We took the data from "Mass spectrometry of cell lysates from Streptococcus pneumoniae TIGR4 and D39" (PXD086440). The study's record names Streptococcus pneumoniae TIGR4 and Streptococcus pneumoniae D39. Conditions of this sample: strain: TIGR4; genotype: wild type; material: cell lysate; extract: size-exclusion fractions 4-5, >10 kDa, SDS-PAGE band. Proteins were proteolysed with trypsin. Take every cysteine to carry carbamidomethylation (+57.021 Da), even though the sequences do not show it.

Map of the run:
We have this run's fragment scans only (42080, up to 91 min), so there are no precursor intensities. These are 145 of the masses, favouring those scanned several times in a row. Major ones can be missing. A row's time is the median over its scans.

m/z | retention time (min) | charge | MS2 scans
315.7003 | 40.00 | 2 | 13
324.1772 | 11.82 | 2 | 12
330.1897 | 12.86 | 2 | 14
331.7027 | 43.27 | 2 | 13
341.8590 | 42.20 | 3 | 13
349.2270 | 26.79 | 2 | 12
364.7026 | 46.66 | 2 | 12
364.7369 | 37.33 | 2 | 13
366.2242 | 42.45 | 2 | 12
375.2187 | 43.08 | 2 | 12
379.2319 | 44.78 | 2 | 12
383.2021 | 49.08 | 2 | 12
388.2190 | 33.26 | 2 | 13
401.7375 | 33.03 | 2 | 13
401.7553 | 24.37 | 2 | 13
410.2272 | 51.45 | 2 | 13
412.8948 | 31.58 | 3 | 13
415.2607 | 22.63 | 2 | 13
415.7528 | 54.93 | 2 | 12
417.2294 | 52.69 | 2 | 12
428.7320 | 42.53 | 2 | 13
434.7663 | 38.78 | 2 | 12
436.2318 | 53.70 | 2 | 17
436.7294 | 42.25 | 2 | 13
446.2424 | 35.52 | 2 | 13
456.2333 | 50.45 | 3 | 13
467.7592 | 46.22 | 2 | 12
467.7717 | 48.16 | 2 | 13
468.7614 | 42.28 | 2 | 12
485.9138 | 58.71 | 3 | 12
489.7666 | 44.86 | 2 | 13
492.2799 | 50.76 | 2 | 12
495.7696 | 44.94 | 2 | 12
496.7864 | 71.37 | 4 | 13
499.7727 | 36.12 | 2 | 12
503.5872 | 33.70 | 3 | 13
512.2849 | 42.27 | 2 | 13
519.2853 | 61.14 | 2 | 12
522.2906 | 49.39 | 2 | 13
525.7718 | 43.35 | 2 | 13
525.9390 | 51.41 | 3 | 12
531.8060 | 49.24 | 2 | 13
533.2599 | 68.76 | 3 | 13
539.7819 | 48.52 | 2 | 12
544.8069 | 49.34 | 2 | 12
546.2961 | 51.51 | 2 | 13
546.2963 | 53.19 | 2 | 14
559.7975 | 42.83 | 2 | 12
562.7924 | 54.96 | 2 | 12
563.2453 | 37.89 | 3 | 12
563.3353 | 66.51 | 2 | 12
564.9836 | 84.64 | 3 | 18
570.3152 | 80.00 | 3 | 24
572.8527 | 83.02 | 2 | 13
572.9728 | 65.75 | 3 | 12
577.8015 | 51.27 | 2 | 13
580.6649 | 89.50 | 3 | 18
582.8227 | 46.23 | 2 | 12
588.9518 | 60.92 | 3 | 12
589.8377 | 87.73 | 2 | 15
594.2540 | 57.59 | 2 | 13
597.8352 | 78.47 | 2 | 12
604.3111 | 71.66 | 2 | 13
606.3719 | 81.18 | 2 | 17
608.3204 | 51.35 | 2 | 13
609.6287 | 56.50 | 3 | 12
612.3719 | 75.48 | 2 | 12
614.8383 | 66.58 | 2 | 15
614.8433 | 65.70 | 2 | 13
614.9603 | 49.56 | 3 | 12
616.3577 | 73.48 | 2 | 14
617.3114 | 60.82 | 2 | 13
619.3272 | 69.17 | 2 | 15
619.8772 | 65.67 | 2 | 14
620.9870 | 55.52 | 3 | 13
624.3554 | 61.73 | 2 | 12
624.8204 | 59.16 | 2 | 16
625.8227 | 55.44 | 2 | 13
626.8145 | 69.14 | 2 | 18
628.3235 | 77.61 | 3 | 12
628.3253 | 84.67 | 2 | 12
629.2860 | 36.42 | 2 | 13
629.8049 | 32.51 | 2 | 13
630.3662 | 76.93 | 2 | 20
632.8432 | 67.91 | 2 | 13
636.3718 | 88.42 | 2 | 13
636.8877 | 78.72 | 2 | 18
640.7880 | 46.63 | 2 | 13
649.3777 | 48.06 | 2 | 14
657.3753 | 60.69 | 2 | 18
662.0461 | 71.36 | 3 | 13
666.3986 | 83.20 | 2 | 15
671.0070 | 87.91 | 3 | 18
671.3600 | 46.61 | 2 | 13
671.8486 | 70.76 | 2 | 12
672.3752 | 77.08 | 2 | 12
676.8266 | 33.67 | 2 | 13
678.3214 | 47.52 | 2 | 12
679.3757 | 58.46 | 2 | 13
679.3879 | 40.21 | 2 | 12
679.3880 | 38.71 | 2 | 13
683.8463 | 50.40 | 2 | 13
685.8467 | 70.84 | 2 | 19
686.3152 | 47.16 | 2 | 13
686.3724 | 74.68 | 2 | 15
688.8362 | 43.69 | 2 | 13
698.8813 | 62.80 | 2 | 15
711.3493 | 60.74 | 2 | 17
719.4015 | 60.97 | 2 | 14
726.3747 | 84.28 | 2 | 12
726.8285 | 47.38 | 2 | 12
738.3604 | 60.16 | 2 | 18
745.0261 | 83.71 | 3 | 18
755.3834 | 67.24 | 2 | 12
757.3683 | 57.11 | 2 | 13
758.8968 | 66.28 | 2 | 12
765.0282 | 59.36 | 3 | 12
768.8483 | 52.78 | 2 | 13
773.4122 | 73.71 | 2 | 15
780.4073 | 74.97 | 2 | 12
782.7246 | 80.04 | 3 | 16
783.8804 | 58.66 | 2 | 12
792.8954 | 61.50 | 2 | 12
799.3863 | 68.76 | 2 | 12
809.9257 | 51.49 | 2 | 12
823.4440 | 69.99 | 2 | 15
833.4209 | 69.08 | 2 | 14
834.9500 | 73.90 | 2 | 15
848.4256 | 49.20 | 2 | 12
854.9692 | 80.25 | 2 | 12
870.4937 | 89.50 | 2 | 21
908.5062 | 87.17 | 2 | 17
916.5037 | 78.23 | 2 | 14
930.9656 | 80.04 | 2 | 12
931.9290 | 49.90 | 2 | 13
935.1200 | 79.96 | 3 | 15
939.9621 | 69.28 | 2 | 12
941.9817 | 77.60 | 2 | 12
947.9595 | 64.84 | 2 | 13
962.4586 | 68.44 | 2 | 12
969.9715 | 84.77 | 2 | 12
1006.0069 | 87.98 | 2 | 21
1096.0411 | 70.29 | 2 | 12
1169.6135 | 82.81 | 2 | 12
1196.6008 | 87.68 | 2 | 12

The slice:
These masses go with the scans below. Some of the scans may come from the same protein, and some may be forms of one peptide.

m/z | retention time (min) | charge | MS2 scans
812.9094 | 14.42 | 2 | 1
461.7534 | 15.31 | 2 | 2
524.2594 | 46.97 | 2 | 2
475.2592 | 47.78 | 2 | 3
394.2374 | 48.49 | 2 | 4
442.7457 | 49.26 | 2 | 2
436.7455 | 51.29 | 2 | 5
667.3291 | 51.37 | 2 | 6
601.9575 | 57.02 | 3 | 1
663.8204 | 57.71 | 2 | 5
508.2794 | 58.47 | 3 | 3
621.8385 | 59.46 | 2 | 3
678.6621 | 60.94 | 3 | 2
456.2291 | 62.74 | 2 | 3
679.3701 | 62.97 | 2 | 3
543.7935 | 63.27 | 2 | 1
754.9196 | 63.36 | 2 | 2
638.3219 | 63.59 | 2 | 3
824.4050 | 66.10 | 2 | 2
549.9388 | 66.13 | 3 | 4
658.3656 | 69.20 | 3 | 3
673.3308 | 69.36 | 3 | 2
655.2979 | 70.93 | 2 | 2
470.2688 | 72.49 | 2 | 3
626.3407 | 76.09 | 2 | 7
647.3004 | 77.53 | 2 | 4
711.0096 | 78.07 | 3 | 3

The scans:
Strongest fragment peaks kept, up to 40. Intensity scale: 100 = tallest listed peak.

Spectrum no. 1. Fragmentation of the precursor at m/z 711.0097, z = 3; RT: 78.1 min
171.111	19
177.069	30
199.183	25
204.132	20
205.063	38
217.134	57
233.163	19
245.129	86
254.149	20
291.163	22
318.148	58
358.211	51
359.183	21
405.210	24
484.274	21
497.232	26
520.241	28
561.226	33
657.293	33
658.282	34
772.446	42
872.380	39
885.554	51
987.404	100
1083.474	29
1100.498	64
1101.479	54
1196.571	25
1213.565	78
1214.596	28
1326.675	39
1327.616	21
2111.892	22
Annotation:
  204.132 y2+ +GK
  291.163 y3+ +S
  405.210 y4+ +N
  520.241 y5+ +D
  657.293 y6+ +H
  872.380 y8+ +TN
  987.404 y9+ +D
  1100.498 y10+ +I
  1213.565 y11+ +I
  1326.675 y12+ +I
  205.063 b2+ +M(ox)G
  318.148 b3+ +L
  561.226 b5+ +EN
  658.282 b6+ +P
  1083.474 y10-NH3+
  1196.571 y11-NH3+
  254.149 b3-CH4SO+
  497.232 b5-CH4SO+
  177.069 a2+
  171.111 internal GL
  217.134 internal PF-CO
  245.129 internal PF
  358.211 internal PFI
Proposed peptides:
- M(ox)GLENPFIIIDTNHDNSGK, 50%
- M(ox)GLENPFILIDTNHDNSGK, 50%
Protein: Phospho-2-dehydro-3-deoxyheptonate aldolase (SPD_1511, A0A0H2ZQ82)

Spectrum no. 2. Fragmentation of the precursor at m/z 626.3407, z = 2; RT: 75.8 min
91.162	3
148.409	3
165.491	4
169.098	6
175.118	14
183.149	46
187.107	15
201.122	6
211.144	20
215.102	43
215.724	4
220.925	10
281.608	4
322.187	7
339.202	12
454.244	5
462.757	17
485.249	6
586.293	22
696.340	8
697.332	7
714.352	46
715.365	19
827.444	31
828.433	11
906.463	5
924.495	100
Annotation:
  175.118 y1+ +R
  322.187 y2+ +F
  485.249 y3+ +Y
  586.293 y4+ +T
  714.352 y5+ +Q
  827.444 y6+ +L
  924.495 y7+ +P
  462.757 y7++
  215.102 b2+ +VD
  696.340 y5-H2O+
  697.332 y5-NH3+
  454.244 y7-NH3++
  187.107 a2+
  183.149 internal IP-CO
  211.144 internal IP
  339.202 internal PLQ
Proposed peptides:
- VDIPLQTYFR, 99%
Protein: FeS assembly protein SufB (sufB, A0A0H2ZM29)

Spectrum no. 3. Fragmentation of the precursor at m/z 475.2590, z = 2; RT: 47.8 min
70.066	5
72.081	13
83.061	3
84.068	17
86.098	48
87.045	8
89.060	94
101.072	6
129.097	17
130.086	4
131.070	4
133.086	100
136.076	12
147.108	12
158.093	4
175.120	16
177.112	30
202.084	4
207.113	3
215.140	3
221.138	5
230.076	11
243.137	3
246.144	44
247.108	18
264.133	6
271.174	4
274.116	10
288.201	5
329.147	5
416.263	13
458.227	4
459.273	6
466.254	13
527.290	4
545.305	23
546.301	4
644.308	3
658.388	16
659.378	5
Annotation:
  175.120 y1+ +R
  288.201 y2+ +I
  416.263 y3+ +Q
  545.305 y4+ +E
  658.388 y5+ +I
  158.093 y1-NH3+
  271.174 y2-NH3+
  527.290 y4-H2O+
  274.116 b2-H2O+
  644.308 b5-H2O+
  101.072 a1+
  264.133 a2+
  466.254 prec-H2O++
  86.098 Imm-L/I
  136.076 Imm-Y
Proposed peptides:
- QYIEQIR, 99%
Protein: Phospho-2-dehydro-3-deoxyheptonate aldolase (SPD_1511, A0A0H2ZQ82)

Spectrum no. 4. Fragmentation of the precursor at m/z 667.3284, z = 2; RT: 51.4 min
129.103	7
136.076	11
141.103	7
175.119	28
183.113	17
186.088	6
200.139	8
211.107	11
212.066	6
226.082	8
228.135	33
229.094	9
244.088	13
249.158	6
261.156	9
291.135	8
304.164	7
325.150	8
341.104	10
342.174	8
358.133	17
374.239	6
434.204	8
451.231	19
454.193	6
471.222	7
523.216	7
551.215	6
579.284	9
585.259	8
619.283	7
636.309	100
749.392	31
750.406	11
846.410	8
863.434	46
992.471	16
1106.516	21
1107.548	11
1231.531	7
Annotation:
  175.119 y1+ +R
  304.164 y2+ +E
  451.231 y3+ +F
  579.284 y4+ +Q
  636.309 y5+ +G
  749.392 y6+ +I
  863.434 y7+ +N
  992.471 y8+ +E
  1106.516 y9+ +N
  228.135 b2+ +IN
  342.174 b3+ +N
  471.222 b4+ +E
  585.259 b5+ +N
  434.204 y3-NH3+
  619.283 y5-NH3+
  846.410 y7-NH3+
  211.107 b2-NH3+
  325.150 b3-NH3+
  454.193 b4-NH3+
  200.139 a2+
  186.088 internal GQ
  229.094 internal NN
  358.133 internal NNE
Proposed peptides:
- INNENIGQFER, 99%
Protein: FeS assembly protein SufB (sufB, A0A0H2ZM29)

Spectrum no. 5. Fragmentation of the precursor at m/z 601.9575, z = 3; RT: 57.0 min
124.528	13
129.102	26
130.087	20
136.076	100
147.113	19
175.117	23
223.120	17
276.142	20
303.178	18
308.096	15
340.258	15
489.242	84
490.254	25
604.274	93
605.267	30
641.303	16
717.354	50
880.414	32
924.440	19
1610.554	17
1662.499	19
Annotation:
  175.117 y1+ +R
  303.178 y3+ +GA
  489.242 y5+ +GE
  604.274 y6+ +D
  717.354 y7+ +L
  880.414 y8+ +Y
  490.254 y9++ +V
  641.303 b5+
  924.440 b8+ +PSV
  136.076 Imm-Y
Proposed peptides:
- TTM(ox)KYPSVYLDGEGAR, 99%
Protein: FeS assembly protein SufB (sufB, A0A0H2ZM29)

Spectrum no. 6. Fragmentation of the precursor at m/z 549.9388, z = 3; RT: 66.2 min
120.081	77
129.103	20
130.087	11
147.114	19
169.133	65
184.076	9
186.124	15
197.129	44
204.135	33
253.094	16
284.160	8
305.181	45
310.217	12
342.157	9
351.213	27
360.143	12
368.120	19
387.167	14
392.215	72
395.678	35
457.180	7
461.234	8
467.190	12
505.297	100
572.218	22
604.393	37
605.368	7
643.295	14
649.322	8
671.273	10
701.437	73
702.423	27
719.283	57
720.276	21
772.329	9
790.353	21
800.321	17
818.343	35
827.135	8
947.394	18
Annotation:
  147.114 y1+ +K
  204.135 y2+ +G
  305.181 y3+ +T
  392.215 y4+ +S
  505.297 y5+ +L
  351.213 y7++ +PV
  719.283 b6+
  360.143 b6++
  818.343 b7+ +V
  947.394 b8+ +E
  129.103 y1-H2O+
  130.087 y1-NH3+
  186.124 y2-H2O+
  800.321 b7-H2O+
  790.353 a7+
  169.133 internal PV-CO
  197.129 internal PV
  253.094 internal HD
  342.157 internal GFH
  368.120 internal HDD
  457.180 internal GFHD
  467.190 internal HDDV
  120.081 Imm-F
Proposed peptides:
- FGFHDDVEPVLSTGK, 99%
Protein: FeS assembly protein SufB (sufB, A0A0H2ZM29)

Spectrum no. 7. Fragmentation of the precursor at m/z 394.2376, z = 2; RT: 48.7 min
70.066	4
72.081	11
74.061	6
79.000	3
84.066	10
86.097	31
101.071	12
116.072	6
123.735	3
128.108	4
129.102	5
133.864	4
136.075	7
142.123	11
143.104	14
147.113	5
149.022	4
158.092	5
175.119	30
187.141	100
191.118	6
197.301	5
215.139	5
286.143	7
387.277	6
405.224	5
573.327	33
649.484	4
Annotation:
  175.119 y1+ +R
  387.277 y3+ +VL
  573.327 y5+ +GE
  215.139 b2+ +TI
  158.092 y1-NH3+
  74.061 a1+
  187.141 a2+
  72.081 Imm-V
  86.097 Imm-L/I
Proposed peptides:
- TIGEVLR, 50%
Protein: Cytoskeleton protein RodZ (rodZ, Q8DMX7), if the peptide is right

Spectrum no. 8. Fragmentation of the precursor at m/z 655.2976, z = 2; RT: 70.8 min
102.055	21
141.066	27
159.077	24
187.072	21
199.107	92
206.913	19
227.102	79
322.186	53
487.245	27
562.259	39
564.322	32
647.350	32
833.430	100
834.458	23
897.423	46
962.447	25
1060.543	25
Annotation:
  322.186 y2+ +FR
  564.322 y4+ +LE
  897.423 y6+ +WM(ox)
  562.259 y8++ +PE
  187.072 b2+ +GE
  647.350 y5-CH4SO+
  833.430 y6-CH4SO+
  159.077 a2+
  102.055 Imm-E
Proposed peptides:
- GEPEWM(ox)LEFR, 90%
Protein: FeS assembly protein SufB (sufB, A0A0H2ZM29)

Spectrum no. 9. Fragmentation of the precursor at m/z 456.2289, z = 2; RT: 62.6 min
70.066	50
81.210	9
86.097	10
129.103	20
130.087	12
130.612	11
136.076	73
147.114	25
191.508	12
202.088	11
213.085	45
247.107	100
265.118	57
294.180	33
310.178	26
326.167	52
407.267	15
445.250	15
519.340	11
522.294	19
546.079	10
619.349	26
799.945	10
Annotation:
  147.114 y1+ +K
  294.180 y2+ +F
  407.267 y3+ +L
  522.294 y4+ +D
  619.349 y5+ +P
  310.178 y5++
  129.103 y1-H2O+
  130.087 y1-NH3+
  265.118 a2+
  70.066 Imm-P
  86.097 Imm-L/I
  136.076 Imm-Y
Proposed peptides:
- EYPDLFK, 99%
Protein: FeS assembly protein SufB (sufB, A0A0H2ZM29)

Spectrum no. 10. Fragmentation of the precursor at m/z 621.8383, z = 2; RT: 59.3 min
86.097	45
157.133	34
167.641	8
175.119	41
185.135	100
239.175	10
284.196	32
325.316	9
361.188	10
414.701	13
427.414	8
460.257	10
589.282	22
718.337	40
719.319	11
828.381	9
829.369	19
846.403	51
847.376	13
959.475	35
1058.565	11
Annotation:
  175.119 y1+ +R
  361.188 y3+ +AD
  460.257 y4+ +V
  718.337 y6+ +EE
  846.403 y7+ +Q
  959.475 y8+ +L
  1058.565 y9+ +V
  284.196 b3+ +LAV
  828.381 y7-H2O+
  829.369 y7-NH3+
  414.701 y7-H2O++
  157.133 a2+
  86.097 Imm-L/I
Proposed peptides:
- LAVLQEEVADR, 99%
Protein: Phospho-2-dehydro-3-deoxyheptonate aldolase (SPD_1511, A0A0H2ZQ82)

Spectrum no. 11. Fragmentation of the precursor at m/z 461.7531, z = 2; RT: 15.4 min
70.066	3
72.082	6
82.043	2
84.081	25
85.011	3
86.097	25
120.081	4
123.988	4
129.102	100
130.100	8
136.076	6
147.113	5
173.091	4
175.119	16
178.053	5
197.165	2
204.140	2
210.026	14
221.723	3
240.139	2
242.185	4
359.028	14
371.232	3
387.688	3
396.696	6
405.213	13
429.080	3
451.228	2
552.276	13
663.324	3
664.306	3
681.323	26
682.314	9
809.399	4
Annotation:
  175.119 y1+ +R
  451.228 y3+ +FE
  552.276 y4+ +T
  681.323 y5+ +E
  809.399 y6+ +K
  405.213 y6++
  242.185 b2+ +IK
  371.232 b3+ +E
  664.306 y5-NH3+
  396.696 y6-NH3++
  84.081 Imm-K-NH3
  86.097 Imm-L/I
  120.081 Imm-F
Proposed peptides:
- IKETFER, 98%
Protein: FeS assembly protein SufB (sufB, A0A0H2ZM29)

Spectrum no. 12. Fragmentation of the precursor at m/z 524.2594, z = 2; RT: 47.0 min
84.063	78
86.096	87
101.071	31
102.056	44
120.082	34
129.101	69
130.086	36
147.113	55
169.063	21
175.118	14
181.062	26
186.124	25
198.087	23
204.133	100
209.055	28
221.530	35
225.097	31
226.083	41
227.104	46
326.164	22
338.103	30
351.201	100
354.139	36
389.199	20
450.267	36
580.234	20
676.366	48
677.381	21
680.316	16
Annotation:
  147.113 y1+ +K
  204.133 y2+ +G
  351.201 y3+ +F
  450.267 y4+ +V
  676.366 y6+ +PE
  129.101 y1-H2O+
  130.086 y1-NH3+
  186.124 y2-H2O+
  225.097 b2-H2O+
  226.083 b2-NH3+
  354.139 b3-H2O+
  580.234 b5-H2O+
  101.071 a1+
  227.104 internal EP
  102.056 Imm-E
  120.082 Imm-F
Proposed peptides:
- QNEPEVFGK, 99%
Protein: Phospho-2-dehydro-3-deoxyheptonate aldolase (SPD_1511, A0A0H2ZQ82)

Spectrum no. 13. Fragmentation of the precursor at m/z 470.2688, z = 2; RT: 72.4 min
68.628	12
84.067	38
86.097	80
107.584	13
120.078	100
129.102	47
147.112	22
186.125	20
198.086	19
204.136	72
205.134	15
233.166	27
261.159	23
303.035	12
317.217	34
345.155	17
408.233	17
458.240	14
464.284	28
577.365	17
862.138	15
Annotation:
  147.112 y1+ +K
  204.136 y2+ +G
  317.217 y3+ +L
  464.284 y4+ +F
  577.365 y5+ +L
  129.102 y1-H2O+
  186.125 y2-H2O+
  198.086 b2-H2O+
  345.155 b3-H2O+
  458.240 b4-H2O+
  261.159 internal FL
  86.097 Imm-L/I
  120.078 Imm-F
Proposed peptides:
- QSFLFLGK, 99%
Protein: Phospho-2-dehydro-3-deoxyheptonate aldolase (SPD_1511, A0A0H2ZQ82)

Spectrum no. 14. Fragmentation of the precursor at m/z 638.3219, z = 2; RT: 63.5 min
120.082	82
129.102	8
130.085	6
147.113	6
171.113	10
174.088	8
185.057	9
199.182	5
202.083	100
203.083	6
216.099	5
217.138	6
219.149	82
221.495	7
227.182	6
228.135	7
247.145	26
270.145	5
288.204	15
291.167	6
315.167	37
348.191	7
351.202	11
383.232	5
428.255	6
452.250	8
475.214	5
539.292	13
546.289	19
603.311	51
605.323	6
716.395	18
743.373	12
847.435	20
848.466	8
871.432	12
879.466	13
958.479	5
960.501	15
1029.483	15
Annotation:
  147.113 y1+ +K
  351.202 y3+ +GF
  452.250 y4+ +T
  743.373 y7+ +GFS
  871.432 y9+ +GA
  247.145 b2+ +FV
  129.102 y1-H2O+
  130.085 y1-NH3+
  219.149 a2+
  171.113 internal VA
  216.099 internal ASG
  120.082 Imm-F
Proposed peptides:
- FVASGAGFSTGFK, 99%
Protein: Phospho-2-dehydro-3-deoxyheptonate aldolase (SPD_1511, A0A0H2ZQ82)
Likely interfering peptide: SNILMIGPTGSGK (2+), giving b2+ 202.083, y3+ 291.167, b3+ 315.167, y4+ 348.191, y6+ 546.289, y7+ 603.311, y8+ 716.395, y9+ 847.435

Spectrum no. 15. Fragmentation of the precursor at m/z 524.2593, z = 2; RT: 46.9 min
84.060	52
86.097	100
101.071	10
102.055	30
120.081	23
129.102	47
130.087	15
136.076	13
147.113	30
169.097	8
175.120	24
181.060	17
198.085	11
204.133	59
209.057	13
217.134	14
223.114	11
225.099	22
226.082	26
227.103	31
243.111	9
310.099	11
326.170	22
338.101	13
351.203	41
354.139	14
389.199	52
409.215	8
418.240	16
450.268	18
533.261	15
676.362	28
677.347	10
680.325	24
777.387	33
The same precursor as scan 12 and at about the same time. Shared peaks include scan 12's y1+, y2+, y3+, y4+ and y6+.
Annotation:
  147.113 y1+ +K
  204.133 y2+ +G
  351.203 y3+ +F
  450.268 y4+ +V
  676.362 y6+ +PE
  243.111 b2+ +QN
  129.102 y1-H2O+
  130.087 y1-NH3+
  225.099 b2-H2O+
  226.082 b2-NH3+
  354.139 b3-H2O+
  101.071 a1+
  326.170 internal PEV
  102.055 Imm-E
  120.081 Imm-F
Proposed peptides:
- QNEPEVFGK, 99%
Protein: Phospho-2-dehydro-3-deoxyheptonate aldolase (SPD_1511, A0A0H2ZQ82)

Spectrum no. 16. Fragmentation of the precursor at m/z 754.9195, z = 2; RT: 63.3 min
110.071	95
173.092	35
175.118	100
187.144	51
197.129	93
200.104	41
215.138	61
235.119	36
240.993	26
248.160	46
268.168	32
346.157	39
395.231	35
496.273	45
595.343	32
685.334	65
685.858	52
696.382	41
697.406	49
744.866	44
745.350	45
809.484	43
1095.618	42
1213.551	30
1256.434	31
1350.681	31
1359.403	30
Annotation:
  248.160 y2+ +TK
  395.231 y3+ +F
  496.273 y4+ +T
  595.343 y5+ +V
  696.382 y6+ +T
  809.484 y7+ +I
  1095.618 y10+ +TGQ
  215.138 b2+ +LT
  197.129 b2-H2O+
  268.168 b3-H2O+
  187.144 a2+
  173.092 internal TA
  200.104 internal AQ
Proposed peptides:
- LTAQTGQITVTFTK, 99%
Protein: Cytoskeleton protein RodZ (rodZ, Q8DMX7)

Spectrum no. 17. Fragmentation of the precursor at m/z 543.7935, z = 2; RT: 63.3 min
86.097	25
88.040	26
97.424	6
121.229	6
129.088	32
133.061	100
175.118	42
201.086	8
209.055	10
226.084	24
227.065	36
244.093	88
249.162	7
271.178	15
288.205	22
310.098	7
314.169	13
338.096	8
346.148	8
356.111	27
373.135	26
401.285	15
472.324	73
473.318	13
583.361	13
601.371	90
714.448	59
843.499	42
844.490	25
Annotation:
  175.118 y1+ +R
  288.205 y2+ +I
  401.285 y3+ +I
  472.324 y4+ +A
  601.371 y5+ +E
  714.448 y6+ +L
  843.499 y7+ +E
  244.093 b2+ +DQ
  373.135 b3+ +E
  271.178 y2-NH3+
  583.361 y5-H2O+
  226.084 b2-H2O+
  227.065 b2-NH3+
  356.111 b3-NH3+
  88.040 a1+
  201.086 internal EA
  314.169 internal LEA
  86.097 Imm-L/I
Proposed peptides:
- DQELEAIIR, 99%
Protein: Phospho-2-dehydro-3-deoxyheptonate aldolase (SPD_1511, A0A0H2ZQ82)

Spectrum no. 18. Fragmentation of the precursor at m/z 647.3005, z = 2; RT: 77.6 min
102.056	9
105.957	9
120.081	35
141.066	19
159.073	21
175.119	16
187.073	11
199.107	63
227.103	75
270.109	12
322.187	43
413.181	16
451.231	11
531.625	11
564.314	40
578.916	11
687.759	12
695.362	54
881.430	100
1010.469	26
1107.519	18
Relative to scan 8, the neutral mass is about 15.99 Da lighter. The peaks in common include scan 8's b2+, y2+ and y4+. Shifted by that mass: scan 8's y6+ to 881.430.
Annotation:
  175.119 y1+ +R
  322.187 y2+ +F
  451.231 y3+ +E
  564.314 y4+ +L
  695.362 y5+ +M
  881.430 y6+ +W
  1010.469 y7+ +E
  1107.519 y8+ +P
  187.073 b2+ +GE
  199.107 internal EP-CO
  227.103 internal EP
  413.181 internal PEW
  102.056 Imm-E
  120.081 Imm-F
Proposed peptides:
- GEPEWMLEFR, 99%
Protein: FeS assembly protein SufB (sufB, A0A0H2ZM29)

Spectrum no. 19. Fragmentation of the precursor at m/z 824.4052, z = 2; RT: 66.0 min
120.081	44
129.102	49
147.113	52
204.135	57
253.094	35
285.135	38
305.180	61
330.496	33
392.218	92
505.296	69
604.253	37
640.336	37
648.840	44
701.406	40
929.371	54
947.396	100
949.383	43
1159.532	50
Same neutral mass as scan 6, in a different charge state and at about the same time. The peaks in common include scan 6's b8+, y1+, y2+, y3+, y4+ and y5+.
Annotation:
  147.113 y1+ +K
  204.135 y2+ +G
  305.180 y3+ +T
  392.218 y4+ +S
  505.296 y5+ +L
  701.406 y7+ +PV
  604.253 b5+
  947.396 b8+ +DVE
  129.102 y1-H2O+
  929.371 b8-H2O+
  253.094 internal HD
  285.135 internal FH
  120.081 Imm-F
Proposed peptides:
- FGFHDDVEPVLSTGK, 99%
Protein: FeS assembly protein SufB (sufB, A0A0H2ZM29)

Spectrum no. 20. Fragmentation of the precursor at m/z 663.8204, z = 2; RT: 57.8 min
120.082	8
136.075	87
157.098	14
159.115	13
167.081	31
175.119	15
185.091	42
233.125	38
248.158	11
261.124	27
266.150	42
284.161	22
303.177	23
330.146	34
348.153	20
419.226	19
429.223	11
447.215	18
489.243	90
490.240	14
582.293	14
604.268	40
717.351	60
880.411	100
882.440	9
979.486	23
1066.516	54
Relative to scan 5, this peptide measures about 477.22 Da lighter. Shared peaks include scan 5's y1+, y3+, y5+, y6+, y7+ and y8+.
Annotation:
  175.119 y1+ +R
  303.177 y3+ +GA
  489.243 y5+ +GE
  604.268 y6+ +D
  717.351 y7+ +L
  880.411 y8+ +Y
  979.486 y9+ +V
  490.240 y9++
  1066.516 y10+ +S
  582.293 y11++ +P
  261.124 b2+ +YP
  348.153 b3+ +S
  330.146 b3-H2O+
  233.125 a2+
  157.098 internal PS-CO
  167.081 internal PS-H2O
  185.091 internal PS
  266.150 internal PSV-H2O
  284.161 internal PSV
  136.075 Imm-Y
Proposed peptides:
- YPSVYLDGEGAR, 99%
Protein: FeS assembly protein SufB (sufB, A0A0H2ZM29)

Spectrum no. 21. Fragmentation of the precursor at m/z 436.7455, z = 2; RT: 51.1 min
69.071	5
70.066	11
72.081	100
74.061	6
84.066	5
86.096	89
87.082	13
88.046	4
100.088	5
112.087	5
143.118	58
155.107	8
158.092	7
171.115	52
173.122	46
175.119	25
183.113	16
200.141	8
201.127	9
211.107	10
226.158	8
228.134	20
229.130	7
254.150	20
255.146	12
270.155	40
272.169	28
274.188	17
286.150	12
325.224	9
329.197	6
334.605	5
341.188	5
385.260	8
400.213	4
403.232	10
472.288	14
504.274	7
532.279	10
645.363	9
Annotation:
  175.119 y1+ +R
  274.188 y2+ +V
  403.232 y3+ +E
  532.279 y4+ +E
  645.363 y5+ +I
  228.134 b2+ +IN
  158.092 y1-NH3+
  211.107 b2-NH3+
  200.141 a2+
  72.081 Imm-V
  86.096 Imm-L/I
  112.087 Imm-R-NH3
Proposed peptides:
- INIEEVR, 95%
Protein: Phospho-2-dehydro-3-deoxyheptonate aldolase (SPD_1511, A0A0H2ZQ82)

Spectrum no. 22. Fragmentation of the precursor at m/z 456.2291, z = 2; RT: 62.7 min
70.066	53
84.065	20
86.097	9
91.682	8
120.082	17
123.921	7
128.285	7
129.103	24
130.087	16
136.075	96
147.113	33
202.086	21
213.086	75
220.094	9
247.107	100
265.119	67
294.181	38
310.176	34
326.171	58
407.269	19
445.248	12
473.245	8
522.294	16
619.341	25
Same precursor as scan 9 and at about the same time. Shared peaks include scan 9's y1+, y2+, y3+, y4+, y5+ and y5++.
Annotation:
  147.113 y1+ +K
  294.181 y2+ +F
  407.269 y3+ +L
  522.294 y4+ +D
  619.341 y5+ +P
  310.176 y5++
  129.103 y1-H2O+
  130.087 y1-NH3+
  265.119 a2+
  213.086 internal PD
  326.171 internal PDL
  70.066 Imm-P
  86.097 Imm-L/I
  120.082 Imm-F
  136.075 Imm-Y
Proposed peptides:
- EYPDLFK, 99%
Protein: FeS assembly protein SufB (sufB, A0A0H2ZM29)

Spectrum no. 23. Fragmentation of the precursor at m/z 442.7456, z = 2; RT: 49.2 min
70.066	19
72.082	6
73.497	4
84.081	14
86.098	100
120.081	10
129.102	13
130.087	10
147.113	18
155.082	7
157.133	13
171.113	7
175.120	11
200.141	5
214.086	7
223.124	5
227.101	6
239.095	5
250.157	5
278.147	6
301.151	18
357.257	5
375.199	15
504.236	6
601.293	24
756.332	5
Annotation:
  175.120 y1+ +R
  375.199 y3+ +AE
  504.236 y4+ +E
  601.293 y5+ +P
  301.151 y5++
  171.113 b2+ +IG
  227.101 internal PE
  70.066 Imm-P
  86.098 Imm-L/I
Proposed peptides:
- IGIPEAER, 99%
Protein: FeS assembly protein SufB (sufB, A0A0H2ZM29)

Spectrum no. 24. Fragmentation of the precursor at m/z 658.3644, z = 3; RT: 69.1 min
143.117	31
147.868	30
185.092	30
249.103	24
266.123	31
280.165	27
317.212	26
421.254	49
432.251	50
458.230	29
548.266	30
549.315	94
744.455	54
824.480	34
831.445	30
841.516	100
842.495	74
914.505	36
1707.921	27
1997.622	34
Annotation:
  744.455 y7+
  841.516 y8+ +P
  421.254 b4+
  549.315 b5+ +Q
  831.445 b8+ +PNA
  824.480 y8-NH3+
  458.230 b9-NH3++
  143.117 a2+
  185.092 internal PS
  266.123 internal HQ
Proposed peptides:
- GLIHQPNATEAPSLINGIK, 90%
Protein: Phospho-2-dehydro-3-deoxyheptonate aldolase (SPD_1511, A0A0H2ZQ82)

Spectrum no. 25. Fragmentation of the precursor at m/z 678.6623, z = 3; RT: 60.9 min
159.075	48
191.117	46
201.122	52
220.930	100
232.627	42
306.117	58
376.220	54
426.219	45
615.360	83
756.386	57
Annotation:
  376.220 y4+
  159.075 b2+ +GT
  306.117 b3+ +M(ox)
  201.122 y2-NH3+
Proposed peptides:
- GTM(ox)LSIAFANAGQHQDTGAK, 60%
Protein: FeS assembly protein SufB (sufB, A0A0H2ZM29), if the peptide is right

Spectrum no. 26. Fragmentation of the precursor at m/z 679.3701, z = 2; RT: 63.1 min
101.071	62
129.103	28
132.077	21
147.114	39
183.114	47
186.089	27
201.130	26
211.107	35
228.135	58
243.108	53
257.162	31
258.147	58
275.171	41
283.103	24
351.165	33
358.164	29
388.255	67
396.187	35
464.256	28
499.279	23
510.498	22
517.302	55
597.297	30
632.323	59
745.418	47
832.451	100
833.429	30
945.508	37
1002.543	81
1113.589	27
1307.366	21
Annotation:
  147.114 y1+ +K
  275.171 y2+ +Q
  388.255 y3+ +L
  517.302 y4+ +E
  632.323 y5+ +D
  745.418 y6+ +L
  832.451 y7+ +S
  945.508 y8+ +L
  1002.543 y9+ +G
  228.135 b2+ +IN
  129.103 y1-H2O+
  257.162 y2-H2O+
  258.147 y2-NH3+
  499.279 y4-H2O+
  464.256 y8-H2O++
  1113.589 y10-NH3+
  211.107 b2-NH3+
  396.187 b4-NH3+
  186.089 internal QG
  243.108 internal NQ
  358.164 internal LDE
  101.071 Imm-Q
Proposed peptides:
- INQGLSLDELQK, 99%
Protein: Cytoskeleton protein RodZ (rodZ, Q8DMX7)

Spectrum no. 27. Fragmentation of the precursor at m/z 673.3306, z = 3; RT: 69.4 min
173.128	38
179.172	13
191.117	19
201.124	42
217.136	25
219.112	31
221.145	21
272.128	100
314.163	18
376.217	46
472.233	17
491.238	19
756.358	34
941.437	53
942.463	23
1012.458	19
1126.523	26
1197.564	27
Annotation:
  376.217 y4+
  491.238 y5+ +D
  756.358 y7+ +HQ
  941.437 y9+ +GQ
  1012.458 y10+ +A
  1126.523 y11+ +N
  1197.564 y12+ +A
  201.124 y2-NH3+
  191.117 internal AF-CO
  219.112 internal AF
Proposed peptides:
- GTMLSIAFANAGQHQDTGAK, 90%
Protein: FeS assembly protein SufB (sufB, A0A0H2ZM29)

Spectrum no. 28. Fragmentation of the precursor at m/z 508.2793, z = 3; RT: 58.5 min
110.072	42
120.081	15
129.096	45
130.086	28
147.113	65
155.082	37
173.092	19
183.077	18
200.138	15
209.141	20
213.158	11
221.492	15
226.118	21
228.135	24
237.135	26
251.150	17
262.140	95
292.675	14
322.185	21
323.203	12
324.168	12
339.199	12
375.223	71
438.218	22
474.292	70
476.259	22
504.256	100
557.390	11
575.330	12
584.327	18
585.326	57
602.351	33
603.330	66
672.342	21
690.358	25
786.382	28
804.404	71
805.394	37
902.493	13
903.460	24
Annotation:
  147.113 y1+ +K
  262.140 y2+ +D
  375.223 y3+ +L
  474.292 y4+ +V
  602.351 y5+ +Q
  902.493 y8+ +SNV
  130.086 y1-NH3+
  585.326 y5-NH3+
  292.675 y5-H2O++
  183.077 b2-H2O+
  504.256 b5-H2O+
  603.330 b6-H2O+
  690.358 b7-H2O+
  804.404 b8-H2O+
  903.460 b9-H2O+
  173.092 a2+
  200.138 internal VQ-CO
  209.141 internal HV-CO
  213.158 internal VL
  228.135 internal VQ
  237.135 internal HV
  251.150 internal IH
  322.185 internal AIH
  324.168 internal HVS
  110.072 Imm-H
Proposed peptides:
- EAAIHVSNVQVLDK, 90%
Protein: Large ribosomal subunit protein uL24 (rplX, Q04MM5)

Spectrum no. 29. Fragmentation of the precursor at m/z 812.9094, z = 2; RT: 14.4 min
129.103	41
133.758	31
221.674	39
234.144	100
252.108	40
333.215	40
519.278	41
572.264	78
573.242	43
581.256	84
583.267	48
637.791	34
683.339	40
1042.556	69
Annotation:
  234.144 y2+ +SK
  333.215 y3+ +V
  1042.556 y10+
  583.267 b5+
  129.103 y1-H2O+
  581.256 b11-H2O++
  637.791 b12-H2O++
  252.108 internal HN
Proposed peptides:
- M(ox)IHNAPHTSSSIVSK, 60%
Protein: FeS assembly protein SufB (sufB, A0A0H2ZM29), if the peptide is right

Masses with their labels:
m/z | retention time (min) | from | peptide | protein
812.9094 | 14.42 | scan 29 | M(ox)IHNAPHTSSSIVSK (uncertain) | sufB, if the peptide is right
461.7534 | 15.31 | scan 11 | IKETFER | sufB
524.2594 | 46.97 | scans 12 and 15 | QNEPEVFGK | Phospho-2-dehydro-3-deoxyheptonate aldolase (A0A0H2ZQ82)
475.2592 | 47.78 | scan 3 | QYIEQIR | Phospho-2-dehydro-3-deoxyheptonate aldolase (A0A0H2ZQ82)
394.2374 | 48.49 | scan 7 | TIGEVLR (uncertain) | rodZ, if the peptide is right
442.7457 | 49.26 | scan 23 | IGIPEAER | sufB
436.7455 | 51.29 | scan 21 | INIEEVR | Phospho-2-dehydro-3-deoxyheptonate aldolase (A0A0H2ZQ82)
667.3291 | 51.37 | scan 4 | INNENIGQFER | sufB
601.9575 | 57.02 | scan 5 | TTM(ox)KYPSVYLDGEGAR | sufB
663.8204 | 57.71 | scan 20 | YPSVYLDGEGAR | sufB
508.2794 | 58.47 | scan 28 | EAAIHVSNVQVLDK | rplX
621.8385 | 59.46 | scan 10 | LAVLQEEVADR | Phospho-2-dehydro-3-deoxyheptonate aldolase (A0A0H2ZQ82)
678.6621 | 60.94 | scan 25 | GTM(ox)LSIAFANAGQHQDTGAK (uncertain) | sufB, if the peptide is right
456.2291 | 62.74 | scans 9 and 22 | EYPDLFK | sufB
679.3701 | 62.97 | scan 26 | INQGLSLDELQK | rodZ
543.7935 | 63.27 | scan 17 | DQELEAIIR | Phospho-2-dehydro-3-deoxyheptonate aldolase (A0A0H2ZQ82)
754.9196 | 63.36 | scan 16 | LTAQTGQITVTFTK | rodZ
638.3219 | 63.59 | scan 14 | FVASGAGFSTGFK | Phospho-2-dehydro-3-deoxyheptonate aldolase (A0A0H2ZQ82)
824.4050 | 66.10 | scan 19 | FGFHDDVEPVLSTGK | sufB
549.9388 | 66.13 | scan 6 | FGFHDDVEPVLSTGK | sufB
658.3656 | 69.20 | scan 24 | GLIHQPNATEAPSLINGIK | Phospho-2-dehydro-3-deoxyheptonate aldolase (A0A0H2ZQ82)
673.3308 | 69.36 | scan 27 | GTMLSIAFANAGQHQDTGAK | sufB
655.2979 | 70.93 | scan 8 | GEPEWM(ox)LEFR | sufB
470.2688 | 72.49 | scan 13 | QSFLFLGK | Phospho-2-dehydro-3-deoxyheptonate aldolase (A0A0H2ZQ82)
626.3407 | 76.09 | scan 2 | VDIPLQTYFR | sufB
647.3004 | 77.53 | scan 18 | GEPEWMLEFR | sufB
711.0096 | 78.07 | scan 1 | M(ox)GLENPFIIIDTNHDNSGK (I or L uncertain) | Phospho-2-dehydro-3-deoxyheptonate aldolase (A0A0H2ZQ82)

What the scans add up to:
- Scans 1, 3, 10, 12, 13, 14, 15, 17, 21 and 24: 9 peptides of Phospho-2-dehydro-3-deoxyheptonate aldolase (SPD_1511, A0A0H2ZQ82). These scans cover residues 10-16, 33-41, 69-79, 100-118, 169-181, 202-209, 252-277 and 310-318 of its 343 residues.
- Scans 2, 4, 5, 6, 8, 9, 11, 18, 19, 20, 22, 23 and 27: 10 peptides of FeS assembly protein SufB (sufB, A0A0H2ZM29). These scans cover residues 18-32, 47-56, 104-118, 157-163, 199-219 and 300-335 of its 470 residues. Scans 25 and 29 may belong here too.
- Scans 16 and 26: 2 peptides of Cytoskeleton protein RodZ (rodZ, Q8DMX7). These scans cover residues 18-29 and 262-275 of its 276 residues. Scan 7 may belong here too.